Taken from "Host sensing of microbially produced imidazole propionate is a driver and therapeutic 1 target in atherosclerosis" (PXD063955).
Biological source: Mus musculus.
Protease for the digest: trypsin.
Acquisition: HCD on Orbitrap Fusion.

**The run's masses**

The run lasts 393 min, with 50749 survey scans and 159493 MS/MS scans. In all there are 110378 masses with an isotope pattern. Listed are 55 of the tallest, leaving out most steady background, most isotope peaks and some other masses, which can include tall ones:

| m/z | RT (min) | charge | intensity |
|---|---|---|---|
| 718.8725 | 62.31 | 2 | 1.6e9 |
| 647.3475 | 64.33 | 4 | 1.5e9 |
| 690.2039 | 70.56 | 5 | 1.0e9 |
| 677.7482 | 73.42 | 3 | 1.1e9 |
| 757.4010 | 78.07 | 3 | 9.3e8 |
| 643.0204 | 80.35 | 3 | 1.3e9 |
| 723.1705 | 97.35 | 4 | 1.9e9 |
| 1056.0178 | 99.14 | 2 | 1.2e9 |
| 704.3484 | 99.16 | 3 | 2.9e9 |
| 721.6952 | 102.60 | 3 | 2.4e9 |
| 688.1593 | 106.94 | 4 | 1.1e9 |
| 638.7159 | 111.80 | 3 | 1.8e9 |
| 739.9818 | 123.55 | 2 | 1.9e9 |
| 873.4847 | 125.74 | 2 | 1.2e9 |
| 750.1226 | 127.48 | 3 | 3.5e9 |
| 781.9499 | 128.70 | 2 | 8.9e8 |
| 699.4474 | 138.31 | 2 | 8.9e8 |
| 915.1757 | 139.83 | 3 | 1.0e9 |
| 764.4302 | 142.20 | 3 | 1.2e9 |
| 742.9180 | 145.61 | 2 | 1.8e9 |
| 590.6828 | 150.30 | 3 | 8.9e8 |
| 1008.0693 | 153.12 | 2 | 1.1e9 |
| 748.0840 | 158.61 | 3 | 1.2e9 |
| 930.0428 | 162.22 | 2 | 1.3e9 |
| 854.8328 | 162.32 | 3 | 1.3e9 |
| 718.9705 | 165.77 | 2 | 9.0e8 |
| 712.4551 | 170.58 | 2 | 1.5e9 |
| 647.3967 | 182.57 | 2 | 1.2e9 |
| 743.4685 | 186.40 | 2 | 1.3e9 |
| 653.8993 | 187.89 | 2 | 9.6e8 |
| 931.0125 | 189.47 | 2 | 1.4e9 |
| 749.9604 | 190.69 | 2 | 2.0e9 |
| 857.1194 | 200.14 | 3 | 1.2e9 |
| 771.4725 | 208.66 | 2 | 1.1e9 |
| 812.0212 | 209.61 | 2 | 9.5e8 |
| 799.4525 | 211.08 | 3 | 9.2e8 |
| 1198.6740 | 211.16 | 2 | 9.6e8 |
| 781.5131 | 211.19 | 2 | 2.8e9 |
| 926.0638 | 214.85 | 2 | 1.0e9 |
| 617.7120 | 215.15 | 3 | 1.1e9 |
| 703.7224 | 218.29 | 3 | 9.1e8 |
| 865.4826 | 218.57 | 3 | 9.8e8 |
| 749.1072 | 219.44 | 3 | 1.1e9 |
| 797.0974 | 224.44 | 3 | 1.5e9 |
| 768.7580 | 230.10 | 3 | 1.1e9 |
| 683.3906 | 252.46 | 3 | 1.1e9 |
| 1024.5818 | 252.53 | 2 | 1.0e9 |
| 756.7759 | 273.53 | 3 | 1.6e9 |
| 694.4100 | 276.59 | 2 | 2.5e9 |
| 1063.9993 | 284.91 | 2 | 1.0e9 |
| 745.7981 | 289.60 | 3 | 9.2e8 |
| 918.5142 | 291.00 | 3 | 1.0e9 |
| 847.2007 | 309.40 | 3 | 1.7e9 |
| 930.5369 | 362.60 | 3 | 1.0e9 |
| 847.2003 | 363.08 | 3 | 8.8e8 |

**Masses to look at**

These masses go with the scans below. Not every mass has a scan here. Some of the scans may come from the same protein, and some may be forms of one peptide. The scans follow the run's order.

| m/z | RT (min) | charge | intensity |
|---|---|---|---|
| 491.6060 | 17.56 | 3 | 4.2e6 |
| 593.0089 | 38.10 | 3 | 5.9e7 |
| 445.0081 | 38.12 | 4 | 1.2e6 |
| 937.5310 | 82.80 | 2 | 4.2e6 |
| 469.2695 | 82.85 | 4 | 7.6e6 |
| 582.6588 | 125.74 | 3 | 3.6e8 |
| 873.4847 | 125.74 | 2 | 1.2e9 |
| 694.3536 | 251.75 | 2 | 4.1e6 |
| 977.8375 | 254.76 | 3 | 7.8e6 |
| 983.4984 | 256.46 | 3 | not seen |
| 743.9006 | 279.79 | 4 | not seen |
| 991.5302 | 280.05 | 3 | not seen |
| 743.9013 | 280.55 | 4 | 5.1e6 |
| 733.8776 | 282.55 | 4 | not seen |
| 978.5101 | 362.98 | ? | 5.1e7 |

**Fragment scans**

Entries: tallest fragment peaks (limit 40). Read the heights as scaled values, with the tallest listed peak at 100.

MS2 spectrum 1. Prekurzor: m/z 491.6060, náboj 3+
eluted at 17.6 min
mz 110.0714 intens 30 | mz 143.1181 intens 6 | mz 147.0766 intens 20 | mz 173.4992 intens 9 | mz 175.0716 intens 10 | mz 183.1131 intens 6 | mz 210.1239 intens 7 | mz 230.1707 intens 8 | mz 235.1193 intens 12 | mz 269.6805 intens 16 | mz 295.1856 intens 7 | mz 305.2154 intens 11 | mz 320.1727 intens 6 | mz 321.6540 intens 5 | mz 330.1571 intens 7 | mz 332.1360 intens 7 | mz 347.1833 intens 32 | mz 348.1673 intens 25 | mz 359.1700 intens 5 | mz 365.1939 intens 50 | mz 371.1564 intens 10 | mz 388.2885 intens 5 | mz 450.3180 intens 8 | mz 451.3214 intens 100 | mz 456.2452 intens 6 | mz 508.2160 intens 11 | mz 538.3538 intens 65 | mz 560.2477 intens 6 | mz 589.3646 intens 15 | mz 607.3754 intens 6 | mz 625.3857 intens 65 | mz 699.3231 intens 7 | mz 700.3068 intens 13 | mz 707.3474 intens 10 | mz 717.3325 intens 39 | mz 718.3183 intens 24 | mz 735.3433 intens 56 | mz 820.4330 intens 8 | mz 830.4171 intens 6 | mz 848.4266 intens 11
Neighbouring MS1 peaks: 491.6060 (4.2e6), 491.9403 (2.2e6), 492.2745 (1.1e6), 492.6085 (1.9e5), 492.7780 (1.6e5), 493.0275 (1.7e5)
Peak annotations:
- 451.3214: y1
- 538.3538: y2
- 269.6805: y2++
- 625.3857: y3
- 365.1939: b3
- 735.3433: b7
- 848.4266: b8
- 607.3754: y3-H2O
- 210.1239: b2-H2O
- 347.1833: b3-H2O
- 348.1673: b3-NH3
- 560.2477: b5-NH3
- 717.3325: b7-H2O
- 718.3183: b7-NH3
- 359.1700: b7-H2O++
- 830.4171: b8-H2O
- 707.3474: a7
- 820.4330: a8
- 147.0766: int(SS-CO)
- 175.0716: int(SS)
- 235.1193: int(HP)
- 371.1564: int(PDTG)
- 110.0714: imm(H)
- 305.2154: cleaved tag
Putative peptide: QVHPDTGISSK(+304.21)
Estimated confidence: confident
Other contenders: -
Protein: Histone H2B type 1-C/E/G (H2bc4, Q6ZWY9) (or a close relative)

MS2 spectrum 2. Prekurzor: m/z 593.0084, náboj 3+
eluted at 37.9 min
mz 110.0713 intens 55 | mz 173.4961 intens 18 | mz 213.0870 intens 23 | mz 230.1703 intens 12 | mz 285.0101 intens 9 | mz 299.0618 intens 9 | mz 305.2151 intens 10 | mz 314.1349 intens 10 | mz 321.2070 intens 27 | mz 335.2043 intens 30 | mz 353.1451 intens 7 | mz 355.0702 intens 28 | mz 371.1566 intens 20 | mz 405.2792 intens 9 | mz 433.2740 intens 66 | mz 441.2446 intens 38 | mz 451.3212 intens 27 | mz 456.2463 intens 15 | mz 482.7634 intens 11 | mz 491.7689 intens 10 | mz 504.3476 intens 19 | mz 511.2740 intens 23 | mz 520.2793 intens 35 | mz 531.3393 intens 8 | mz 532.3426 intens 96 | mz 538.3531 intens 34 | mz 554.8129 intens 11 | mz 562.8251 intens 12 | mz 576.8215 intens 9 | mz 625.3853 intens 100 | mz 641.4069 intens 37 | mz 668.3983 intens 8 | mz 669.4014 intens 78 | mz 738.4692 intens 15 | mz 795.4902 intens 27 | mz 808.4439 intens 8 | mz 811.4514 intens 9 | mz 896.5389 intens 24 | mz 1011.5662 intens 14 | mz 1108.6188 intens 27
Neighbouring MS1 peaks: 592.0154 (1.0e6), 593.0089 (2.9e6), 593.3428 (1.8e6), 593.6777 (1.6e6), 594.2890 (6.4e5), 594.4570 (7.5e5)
Against scan 1, this peptide measures about 304.21 Da heavier. Recurring here: that scan's y1, y2 and y3. Shifted by that mass: scan 1's b3 to 669.4014.
Peak annotations:
- 451.3212: y1
- 538.3531: y2
- 625.3853: y3
- 738.4692: y4
- 795.4902: y5
- 896.5389: y6
- 1011.5662: y7
- 1108.6188: y8
- 554.8129: y8++
- 433.2740: b1
- 532.3426: b2
- 669.4014: b3
- 335.2043: b3++
- 441.2446: b5++
- 491.7689: b6++
- 520.2793: b7++
- 576.8215: b8++
- 482.7634: b6-H2O++
- 511.2740: b7-H2O++
- 405.2792: a1
- 504.3476: a2
- 641.4069: a3
- 213.0870: int(PD)
- 314.1349: int(PDT)
- 371.1566: int(PDTG)
- 110.0713: imm(H)
- 305.2151: cleaved tag
Putative peptide: (+304.21)-QVHPDTGISSK(+304.21)
Estimated confidence: confident
Other contenders: -
Protein: Histone H2B type 1-C/E/G (H2bc4, Q6ZWY9) (or a close relative)

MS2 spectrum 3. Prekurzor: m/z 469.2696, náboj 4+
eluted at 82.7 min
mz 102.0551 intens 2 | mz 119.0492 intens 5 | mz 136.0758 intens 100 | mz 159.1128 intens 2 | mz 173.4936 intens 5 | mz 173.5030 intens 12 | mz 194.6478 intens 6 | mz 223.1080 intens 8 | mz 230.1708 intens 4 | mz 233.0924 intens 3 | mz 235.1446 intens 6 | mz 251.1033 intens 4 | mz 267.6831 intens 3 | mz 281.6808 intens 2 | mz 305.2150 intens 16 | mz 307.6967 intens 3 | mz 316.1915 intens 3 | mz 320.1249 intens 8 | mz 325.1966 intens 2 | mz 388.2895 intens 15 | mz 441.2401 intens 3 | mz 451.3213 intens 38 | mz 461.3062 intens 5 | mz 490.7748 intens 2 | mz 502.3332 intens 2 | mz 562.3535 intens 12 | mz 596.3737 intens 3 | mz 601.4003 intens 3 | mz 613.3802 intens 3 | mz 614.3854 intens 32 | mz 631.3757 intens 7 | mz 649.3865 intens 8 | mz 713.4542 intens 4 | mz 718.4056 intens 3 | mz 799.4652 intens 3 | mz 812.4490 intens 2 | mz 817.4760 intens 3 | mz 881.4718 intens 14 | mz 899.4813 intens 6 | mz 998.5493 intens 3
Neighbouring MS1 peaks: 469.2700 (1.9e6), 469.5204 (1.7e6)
Peak annotations:
- 451.3213: y1
- 614.3854: y2
- 307.6967: y2++
- 713.4542: y3
- 562.3535: b2
- 281.6808: b2++
- 649.3865: b3
- 325.1966: b3++
- 812.4490: b4
- 899.4813: b5
- 998.5493: b6
- 596.3737: y2-H2O
- 631.3757: b3-H2O
- 316.1915: b3-H2O++
- 881.4718: b5-H2O
- 441.2401: b5-H2O++
- 490.7748: b6-H2O++
- 223.1080: int(SY-CO)
- 233.0924: int(SY-H2O)
- 251.1033: int(SY)
- 102.0551: imm(E)
- 136.0758: imm(Y)
- 305.2150: cleaved tag
Putative peptide: K(+304.21)ESYSVYVYK(+304.21)
Estimated confidence: probable
Other contenders: (+304.21)-KESYSVYVYK(+304.21), unlikely
Protein: Histone H2B type 1-C/E/G (H2bc4, Q6ZWY9) (or a close relative)

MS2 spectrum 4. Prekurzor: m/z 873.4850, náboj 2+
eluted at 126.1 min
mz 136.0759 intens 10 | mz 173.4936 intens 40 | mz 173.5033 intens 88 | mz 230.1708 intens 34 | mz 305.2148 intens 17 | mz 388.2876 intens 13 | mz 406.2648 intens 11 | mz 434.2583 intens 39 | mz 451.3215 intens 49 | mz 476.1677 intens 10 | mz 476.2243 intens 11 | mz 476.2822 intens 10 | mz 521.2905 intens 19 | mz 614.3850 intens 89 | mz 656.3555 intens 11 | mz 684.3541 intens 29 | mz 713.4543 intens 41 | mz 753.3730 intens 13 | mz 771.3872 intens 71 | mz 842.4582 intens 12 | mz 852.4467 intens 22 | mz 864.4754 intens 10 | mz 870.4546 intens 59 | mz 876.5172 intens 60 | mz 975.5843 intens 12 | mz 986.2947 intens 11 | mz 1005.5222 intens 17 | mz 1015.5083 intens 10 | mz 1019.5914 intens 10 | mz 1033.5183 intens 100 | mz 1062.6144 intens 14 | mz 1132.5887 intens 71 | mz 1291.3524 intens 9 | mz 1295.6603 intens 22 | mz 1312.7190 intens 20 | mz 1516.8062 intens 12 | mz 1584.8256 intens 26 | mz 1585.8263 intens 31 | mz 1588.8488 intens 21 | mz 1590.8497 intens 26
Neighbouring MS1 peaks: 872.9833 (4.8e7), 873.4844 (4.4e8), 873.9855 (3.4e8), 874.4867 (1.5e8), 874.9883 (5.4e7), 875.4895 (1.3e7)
Relative to scan 3, this peptide measures about 128.09 Da lighter. Shared peaks include that scan's y1, y2 and y3. Shifted by that mass: scan 3's b2 to 434.2583 (b1 here), b3 to 521.2905 (b2 here), b4 to 684.3541 (b3 here), b5 to 771.3872 (b4 here), b6 to 870.4546 (b5 here).
Peak annotations:
- 451.3215: y1
- 614.3850: y2
- 713.4543: y3
- 876.5172: y4
- 975.5843: y5
- 1062.6144: y6
- 1312.7190: y8
- 434.2583: b1
- 521.2905: b2
- 684.3541: b3
- 771.3872: b4
- 870.4546: b5
- 1033.5183: b6
- 1132.5887: b7
- 1295.6603: b8
- 753.3730: b4-H2O
- 852.4467: b5-H2O
- 1015.5083: b6-H2O
- 406.2648: a1
- 656.3555: a3
- 842.4582: a5
- 1005.5222: a6
- 864.4754: precursor-H2O++
- 136.0759: imm(Y)
- 305.2148: cleaved tag
Putative peptide: (+304.21)-ESYSVYVYK(+304.21)
Estimated confidence: confident
Other contenders: -
Protein: Histone H2B type 1-C/E/G (H2bc4, Q6ZWY9) (or a close relative)

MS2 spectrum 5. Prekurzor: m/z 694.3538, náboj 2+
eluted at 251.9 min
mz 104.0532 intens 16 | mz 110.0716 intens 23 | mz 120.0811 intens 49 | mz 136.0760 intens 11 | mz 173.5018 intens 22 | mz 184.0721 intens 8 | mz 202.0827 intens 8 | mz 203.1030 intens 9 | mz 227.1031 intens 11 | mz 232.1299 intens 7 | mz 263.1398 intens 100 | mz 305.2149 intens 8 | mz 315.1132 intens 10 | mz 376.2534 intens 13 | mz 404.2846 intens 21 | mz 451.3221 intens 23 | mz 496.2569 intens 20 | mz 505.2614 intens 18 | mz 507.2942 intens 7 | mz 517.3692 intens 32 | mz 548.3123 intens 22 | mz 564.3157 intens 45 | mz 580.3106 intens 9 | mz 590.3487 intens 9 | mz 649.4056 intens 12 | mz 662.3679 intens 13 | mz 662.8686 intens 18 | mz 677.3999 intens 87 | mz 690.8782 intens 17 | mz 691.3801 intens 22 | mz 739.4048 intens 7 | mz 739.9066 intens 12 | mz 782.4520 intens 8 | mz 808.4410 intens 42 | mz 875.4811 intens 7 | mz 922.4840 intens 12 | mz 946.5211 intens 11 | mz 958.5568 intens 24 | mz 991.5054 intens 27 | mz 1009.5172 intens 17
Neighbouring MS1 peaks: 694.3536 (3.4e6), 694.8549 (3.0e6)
Peak annotations:
- 232.1299: y2
- 376.2534: b1
- 507.2942: b2
- 564.3157: b3
- 677.3999: b4
- 808.4410: b5
- 922.4840: b6
- 1009.5172: b7
- 991.5054: b7-H2O
- 649.4056: a4
- 104.0532: imm(M)
- 120.0811: imm(F)
- 305.2149: cleaved tag
Putative peptide: (+304.21)-AMGIMNSFVN
Estimated confidence: confident
Other contenders: -
Protein: Histone H2B type 1-C/E/G (H2bc4, Q6ZWY9) (or a close relative)

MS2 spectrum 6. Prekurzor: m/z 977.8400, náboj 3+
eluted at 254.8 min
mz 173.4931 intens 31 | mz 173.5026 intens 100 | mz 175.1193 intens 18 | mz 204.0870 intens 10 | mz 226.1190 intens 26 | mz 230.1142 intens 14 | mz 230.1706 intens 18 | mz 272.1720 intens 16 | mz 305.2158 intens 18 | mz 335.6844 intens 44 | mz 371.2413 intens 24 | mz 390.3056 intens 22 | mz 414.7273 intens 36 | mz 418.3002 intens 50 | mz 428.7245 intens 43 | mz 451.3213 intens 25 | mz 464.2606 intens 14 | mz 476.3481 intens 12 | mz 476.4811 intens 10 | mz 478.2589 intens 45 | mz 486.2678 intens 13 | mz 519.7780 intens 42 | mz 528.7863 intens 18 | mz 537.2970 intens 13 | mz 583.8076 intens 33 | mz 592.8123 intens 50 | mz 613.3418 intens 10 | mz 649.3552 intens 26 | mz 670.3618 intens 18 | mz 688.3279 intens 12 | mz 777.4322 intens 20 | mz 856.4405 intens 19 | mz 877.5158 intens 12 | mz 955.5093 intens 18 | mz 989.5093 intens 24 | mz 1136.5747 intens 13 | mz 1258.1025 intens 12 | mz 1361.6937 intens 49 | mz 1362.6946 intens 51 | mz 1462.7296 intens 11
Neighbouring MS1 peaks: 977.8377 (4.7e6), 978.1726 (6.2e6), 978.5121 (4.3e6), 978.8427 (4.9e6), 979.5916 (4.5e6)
Peak annotations:
- 175.1193: y1
- 777.4322: y7
- 989.5093: y9
- 1136.5747: y10
- 1361.6937: y12
- 1462.7296: y13
- 613.3418: b3
- 670.3618: b4
- 335.6844: b4++
- 856.4405: b5
- 428.7245: b5++
- 955.5093: b6
- 478.2589: b6++
- 528.7863: b7++
- 592.8123: b8++
- 649.3552: b9++
- 519.7780: b7-H2O++
- 583.8076: b8-H2O++
- 226.1190: int(PQ)
- 230.1142: int(TQ)
- 305.2158: cleaved tag
- 1362.6946: y12 13C
Putative peptide: (+304.21)-GHNGWVTQIATTPQFPDMILSASR
Estimated confidence: confident
Other contenders: -
Protein: Small ribosomal subunit protein RACK1 (Rack1, P68040)

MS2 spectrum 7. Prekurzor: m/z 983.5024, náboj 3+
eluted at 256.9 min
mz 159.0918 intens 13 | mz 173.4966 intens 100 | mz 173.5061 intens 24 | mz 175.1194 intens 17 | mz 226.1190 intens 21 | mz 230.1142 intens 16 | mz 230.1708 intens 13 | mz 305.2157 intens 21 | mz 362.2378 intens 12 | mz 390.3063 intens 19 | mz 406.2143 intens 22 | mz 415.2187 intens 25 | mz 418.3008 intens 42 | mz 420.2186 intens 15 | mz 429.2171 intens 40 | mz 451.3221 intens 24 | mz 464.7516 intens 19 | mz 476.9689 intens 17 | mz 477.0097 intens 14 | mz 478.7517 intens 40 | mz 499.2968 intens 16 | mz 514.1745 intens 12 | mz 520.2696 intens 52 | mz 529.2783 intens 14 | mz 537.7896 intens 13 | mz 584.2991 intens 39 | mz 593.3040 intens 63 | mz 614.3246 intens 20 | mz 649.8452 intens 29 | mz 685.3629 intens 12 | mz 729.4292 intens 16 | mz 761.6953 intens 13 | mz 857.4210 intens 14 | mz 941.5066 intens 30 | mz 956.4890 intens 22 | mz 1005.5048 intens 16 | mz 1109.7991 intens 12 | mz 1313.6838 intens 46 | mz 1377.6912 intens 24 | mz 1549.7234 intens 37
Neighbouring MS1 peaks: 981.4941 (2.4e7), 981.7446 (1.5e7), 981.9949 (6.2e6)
Peak annotations:
- 175.1194: y1
- 420.2186: y4
- 1005.5048: y9
- 1377.6912: y12
- 362.2378: b1
- 499.2968: b2
- 614.3246: b3
- 857.4210: b5
- 429.2171: b5++
- 956.4890: b6
- 478.7517: b6++
- 529.2783: b7++
- 593.3040: b8++
- 649.8452: b9++
- 685.3629: b10++
- 729.4292: y7-CH4SO
- 941.5066: y9-CH4SO
- 1313.6838: y12-CH4SO
- 520.2696: b7-H2O++
- 584.2991: b8-H2O++
- 226.1190: int(PQ)
- 230.1142: int(TQ)
- 159.0918: imm(W)
- 305.2157: cleaved tag
Putative peptide: (+304.21)-GHN(+0.98)GWVTQIATTPQFPDM(+15.99)ILSASR
Estimated confidence: probable
Other contenders: -
Protein: Small ribosomal subunit protein RACK1 (Rack1, P68040)

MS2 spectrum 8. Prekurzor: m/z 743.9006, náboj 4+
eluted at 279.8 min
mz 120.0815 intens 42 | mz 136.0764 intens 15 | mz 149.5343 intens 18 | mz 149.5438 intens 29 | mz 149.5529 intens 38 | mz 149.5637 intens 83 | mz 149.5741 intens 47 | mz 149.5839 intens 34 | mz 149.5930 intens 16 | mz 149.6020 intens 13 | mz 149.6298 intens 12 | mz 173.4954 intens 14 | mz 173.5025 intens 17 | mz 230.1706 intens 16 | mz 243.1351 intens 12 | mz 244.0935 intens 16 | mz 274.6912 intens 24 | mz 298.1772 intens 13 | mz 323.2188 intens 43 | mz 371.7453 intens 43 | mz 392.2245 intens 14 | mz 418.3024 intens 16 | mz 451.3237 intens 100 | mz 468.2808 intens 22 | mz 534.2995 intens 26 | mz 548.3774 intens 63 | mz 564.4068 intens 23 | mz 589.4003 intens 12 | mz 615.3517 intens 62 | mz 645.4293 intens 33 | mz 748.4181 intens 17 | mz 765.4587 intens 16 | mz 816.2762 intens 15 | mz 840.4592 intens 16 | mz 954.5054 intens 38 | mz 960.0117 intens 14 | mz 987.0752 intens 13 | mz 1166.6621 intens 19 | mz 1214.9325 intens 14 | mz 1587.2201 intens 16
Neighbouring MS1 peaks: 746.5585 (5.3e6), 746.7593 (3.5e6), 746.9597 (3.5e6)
Peak annotations:
- 451.3237: y1
- 548.3774: y2
- 274.6912: y2++
- 645.4293: y3
- 323.2188: y3++
- 371.7453: y4++
- 468.2808: b1
- 615.3517: b2
- 840.4592: b5
- 954.5054: b6
- 1166.6621: b8
- 244.0935: int(EN)
- 120.0815: imm(F)
- 136.0764: imm(Y)
Putative peptide: (+304.21)-YFPAGNIVNQGFFEENVPPPK(+304.21)
Estimated confidence: probable
Other contenders: -
Protein: Golgi-associated plant pathogenesis-related protein 1 (Glipr2, Q9CYL5)

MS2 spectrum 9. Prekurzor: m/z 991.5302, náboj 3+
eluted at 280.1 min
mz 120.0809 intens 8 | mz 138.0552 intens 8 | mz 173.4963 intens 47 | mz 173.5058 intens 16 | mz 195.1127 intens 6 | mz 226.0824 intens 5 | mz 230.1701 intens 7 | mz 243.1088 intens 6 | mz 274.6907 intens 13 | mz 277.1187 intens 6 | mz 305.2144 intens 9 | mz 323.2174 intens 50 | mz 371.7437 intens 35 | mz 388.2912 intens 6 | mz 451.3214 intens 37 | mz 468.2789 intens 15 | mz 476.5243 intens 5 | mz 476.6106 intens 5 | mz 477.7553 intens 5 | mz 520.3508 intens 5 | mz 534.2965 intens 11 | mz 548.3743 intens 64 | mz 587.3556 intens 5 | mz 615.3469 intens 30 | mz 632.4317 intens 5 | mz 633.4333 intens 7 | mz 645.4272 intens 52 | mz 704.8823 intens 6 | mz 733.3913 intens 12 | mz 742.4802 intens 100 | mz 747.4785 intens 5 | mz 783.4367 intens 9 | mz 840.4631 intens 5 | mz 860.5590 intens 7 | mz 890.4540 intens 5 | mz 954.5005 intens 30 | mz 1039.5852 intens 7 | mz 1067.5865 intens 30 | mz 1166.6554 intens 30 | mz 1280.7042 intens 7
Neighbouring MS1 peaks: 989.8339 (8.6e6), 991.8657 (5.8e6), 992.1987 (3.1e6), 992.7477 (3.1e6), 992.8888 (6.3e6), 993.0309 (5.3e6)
Same neutral mass as scan 8, in a different charge state and at about the same time. The peaks in common include that scan's b6, b8, y1, y2, y2++, y3, y3++ and y4++.
Peak annotations:
- 451.3214: y1
- 548.3743: y2
- 274.6907: y2++
- 645.4272: y3
- 323.2174: y3++
- 742.4802: y4
- 371.7437: y4++
- 468.2789: b1
- 615.3469: b2
- 783.4367: b4
- 840.4631: b5
- 954.5005: b6
- 1067.5865: b7
- 1166.6554: b8
- 1280.7042: b9
- 587.3556: a2
- 1039.5852: a7
- 195.1127: int(PP)
- 243.1088: int(NQ)
- 277.1187: int(FE)
- 120.0809: imm(F)
- 305.2144: cleaved tag
Putative peptide: (+304.21)-YFPAGNIVNQGFFEENVPPPK(+304.21)
Estimated confidence: confident
Other contenders: -
Protein: Golgi-associated plant pathogenesis-related protein 1 (Glipr2, Q9CYL5)

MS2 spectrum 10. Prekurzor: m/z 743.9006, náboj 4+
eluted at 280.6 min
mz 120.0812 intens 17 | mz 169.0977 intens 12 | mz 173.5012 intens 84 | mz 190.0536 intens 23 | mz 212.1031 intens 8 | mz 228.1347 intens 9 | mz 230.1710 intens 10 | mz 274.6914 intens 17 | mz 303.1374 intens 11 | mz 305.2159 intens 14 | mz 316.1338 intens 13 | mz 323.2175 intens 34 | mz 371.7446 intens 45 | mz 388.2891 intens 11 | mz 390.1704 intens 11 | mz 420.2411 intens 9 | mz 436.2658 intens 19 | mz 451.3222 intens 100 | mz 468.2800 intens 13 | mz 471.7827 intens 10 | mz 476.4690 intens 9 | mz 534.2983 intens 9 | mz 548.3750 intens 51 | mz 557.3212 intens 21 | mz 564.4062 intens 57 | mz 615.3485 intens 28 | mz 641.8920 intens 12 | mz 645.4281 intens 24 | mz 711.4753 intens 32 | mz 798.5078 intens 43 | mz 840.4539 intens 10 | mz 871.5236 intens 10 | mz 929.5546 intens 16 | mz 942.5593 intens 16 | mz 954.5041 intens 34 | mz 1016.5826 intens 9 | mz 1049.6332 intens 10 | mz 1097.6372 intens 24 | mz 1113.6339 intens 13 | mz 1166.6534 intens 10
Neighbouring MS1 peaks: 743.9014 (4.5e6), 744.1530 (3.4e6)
Same precursor as scan 8. Recurring here: scan 8's b6, b8, y1, y2, y2++, y3, y3++ and y4++.
Peak annotations:
- 451.3222: y1
- 548.3750: y2
- 274.6914: y2++
- 645.4281: y3
- 323.2175: y3++
- 371.7446: y4++
- 468.2800: b1
- 615.3485: b2
- 840.4539: b5
- 954.5041: b6
- 1166.6534: b8
- 169.0977: int(PA)
- 228.1347: int(NI)
- 120.0812: imm(F)
- 305.2159: cleaved tag
Putative peptide: (+304.21)-YFPAGNIVNQGFFEENVPPPK(+304.21)
Estimated confidence: probable
Other contenders: -
Protein: Golgi-associated plant pathogenesis-related protein 1 (Glipr2, Q9CYL5)

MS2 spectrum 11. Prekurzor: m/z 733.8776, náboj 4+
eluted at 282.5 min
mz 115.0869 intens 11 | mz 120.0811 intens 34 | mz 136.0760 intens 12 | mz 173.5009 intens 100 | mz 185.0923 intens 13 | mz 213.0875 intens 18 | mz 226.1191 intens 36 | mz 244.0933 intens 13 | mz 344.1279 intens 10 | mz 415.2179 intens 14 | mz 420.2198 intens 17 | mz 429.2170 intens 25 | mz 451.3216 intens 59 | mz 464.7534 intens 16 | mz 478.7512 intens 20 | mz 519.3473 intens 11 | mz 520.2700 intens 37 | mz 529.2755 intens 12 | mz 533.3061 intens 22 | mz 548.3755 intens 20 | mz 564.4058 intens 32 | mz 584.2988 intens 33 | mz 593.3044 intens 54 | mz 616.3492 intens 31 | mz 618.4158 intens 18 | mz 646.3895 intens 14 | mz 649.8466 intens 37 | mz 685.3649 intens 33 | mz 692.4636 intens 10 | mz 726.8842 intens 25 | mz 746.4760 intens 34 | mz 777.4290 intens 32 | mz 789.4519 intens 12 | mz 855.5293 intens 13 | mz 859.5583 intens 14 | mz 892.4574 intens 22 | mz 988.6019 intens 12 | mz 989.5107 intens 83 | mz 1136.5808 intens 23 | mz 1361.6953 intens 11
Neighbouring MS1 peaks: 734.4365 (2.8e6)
Against scan 6, the neutral mass is about 0.98 Da heavier. The peaks in common include that scan's y7, y9, y10 and y12. Moved by the same mass, divided by the ion's charge: scan 6's b5++ to 429.2170, b6++ to 478.7512, b7++ to 529.2755, b8++ to 593.3044, b9++ to 649.8466.
Peak annotations:
- 420.2198: y4
- 533.3061: y5
- 646.3895: y6
- 777.4290: y7
- 892.4574: y8
- 989.5107: y9
- 1136.5808: y10
- 1361.6953: y12
- 429.2170: b5++
- 478.7512: b6++
- 529.2755: b7++
- 593.3044: b8++
- 649.8466: b9++
- 685.3649: b10++
- 520.2700: b7-H2O++
- 584.2988: b8-H2O++
- 726.8842: b11-H2O++
- 185.0923: int(PD-CO)
- 213.0875: int(PD)
- 226.1191: int(PQ)
- 344.1279: int(PDM)
- 120.0811: imm(F)
Putative peptide: (+304.21)-GHN(+0.98)GWVTQIATTPQFPDMILSASR
Estimated confidence: probable
Other contenders: -
Protein: Small ribosomal subunit protein RACK1 (Rack1, P68040)

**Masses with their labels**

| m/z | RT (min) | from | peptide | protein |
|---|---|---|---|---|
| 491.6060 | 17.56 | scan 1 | QVHPDTGISSK(+304.21) | H2bc4 (or a close relative) |
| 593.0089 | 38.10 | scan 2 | (+304.21)-QVHPDTGISSK(+304.21) | H2bc4 (or a close relative) |
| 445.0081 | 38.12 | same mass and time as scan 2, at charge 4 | (+304.21)-QVHPDTGISSK(+304.21) | H2bc4 (or a close relative) |
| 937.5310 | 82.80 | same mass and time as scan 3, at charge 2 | K(+304.21)ESYSVYVYK(+304.21) (site uncertain) | H2bc4 (or a close relative) |
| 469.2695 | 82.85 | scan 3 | K(+304.21)ESYSVYVYK(+304.21) (site uncertain) | H2bc4 (or a close relative) |
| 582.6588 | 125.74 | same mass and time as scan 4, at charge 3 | (+304.21)-ESYSVYVYK(+304.21) | H2bc4 (or a close relative) |
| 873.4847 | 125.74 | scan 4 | (+304.21)-ESYSVYVYK(+304.21) | H2bc4 (or a close relative) |
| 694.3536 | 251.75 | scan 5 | (+304.21)-AMGIMNSFVN | H2bc4 (or a close relative) |
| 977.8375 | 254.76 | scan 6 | (+304.21)-GHNGWVTQIATTPQFPDMILSASR | Rack1 |
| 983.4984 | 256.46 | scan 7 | (+304.21)-GHN(+0.98)GWVTQIATTPQFPDM(+15.99)ILSASR | Rack1 |
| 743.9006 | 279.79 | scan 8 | (+304.21)-YFPAGNIVNQGFFEENVPPPK(+304.21) | Glipr2 |
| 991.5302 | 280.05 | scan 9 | (+304.21)-YFPAGNIVNQGFFEENVPPPK(+304.21) | Glipr2 |
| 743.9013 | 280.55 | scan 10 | (+304.21)-YFPAGNIVNQGFFEENVPPPK(+304.21) | Glipr2 |
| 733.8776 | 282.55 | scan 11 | (+304.21)-GHN(+0.98)GWVTQIATTPQFPDMILSASR | Rack1 |
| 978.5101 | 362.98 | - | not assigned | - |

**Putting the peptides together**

- Scans 1, 2, 3, 4 and 5: 4 peptides of Histone H2B type 1-C/E/G (H2bc4, Q6ZWY9). These scans cover residues 35-44 and 48-68 of its 126 residues. Each could also come from a close relative.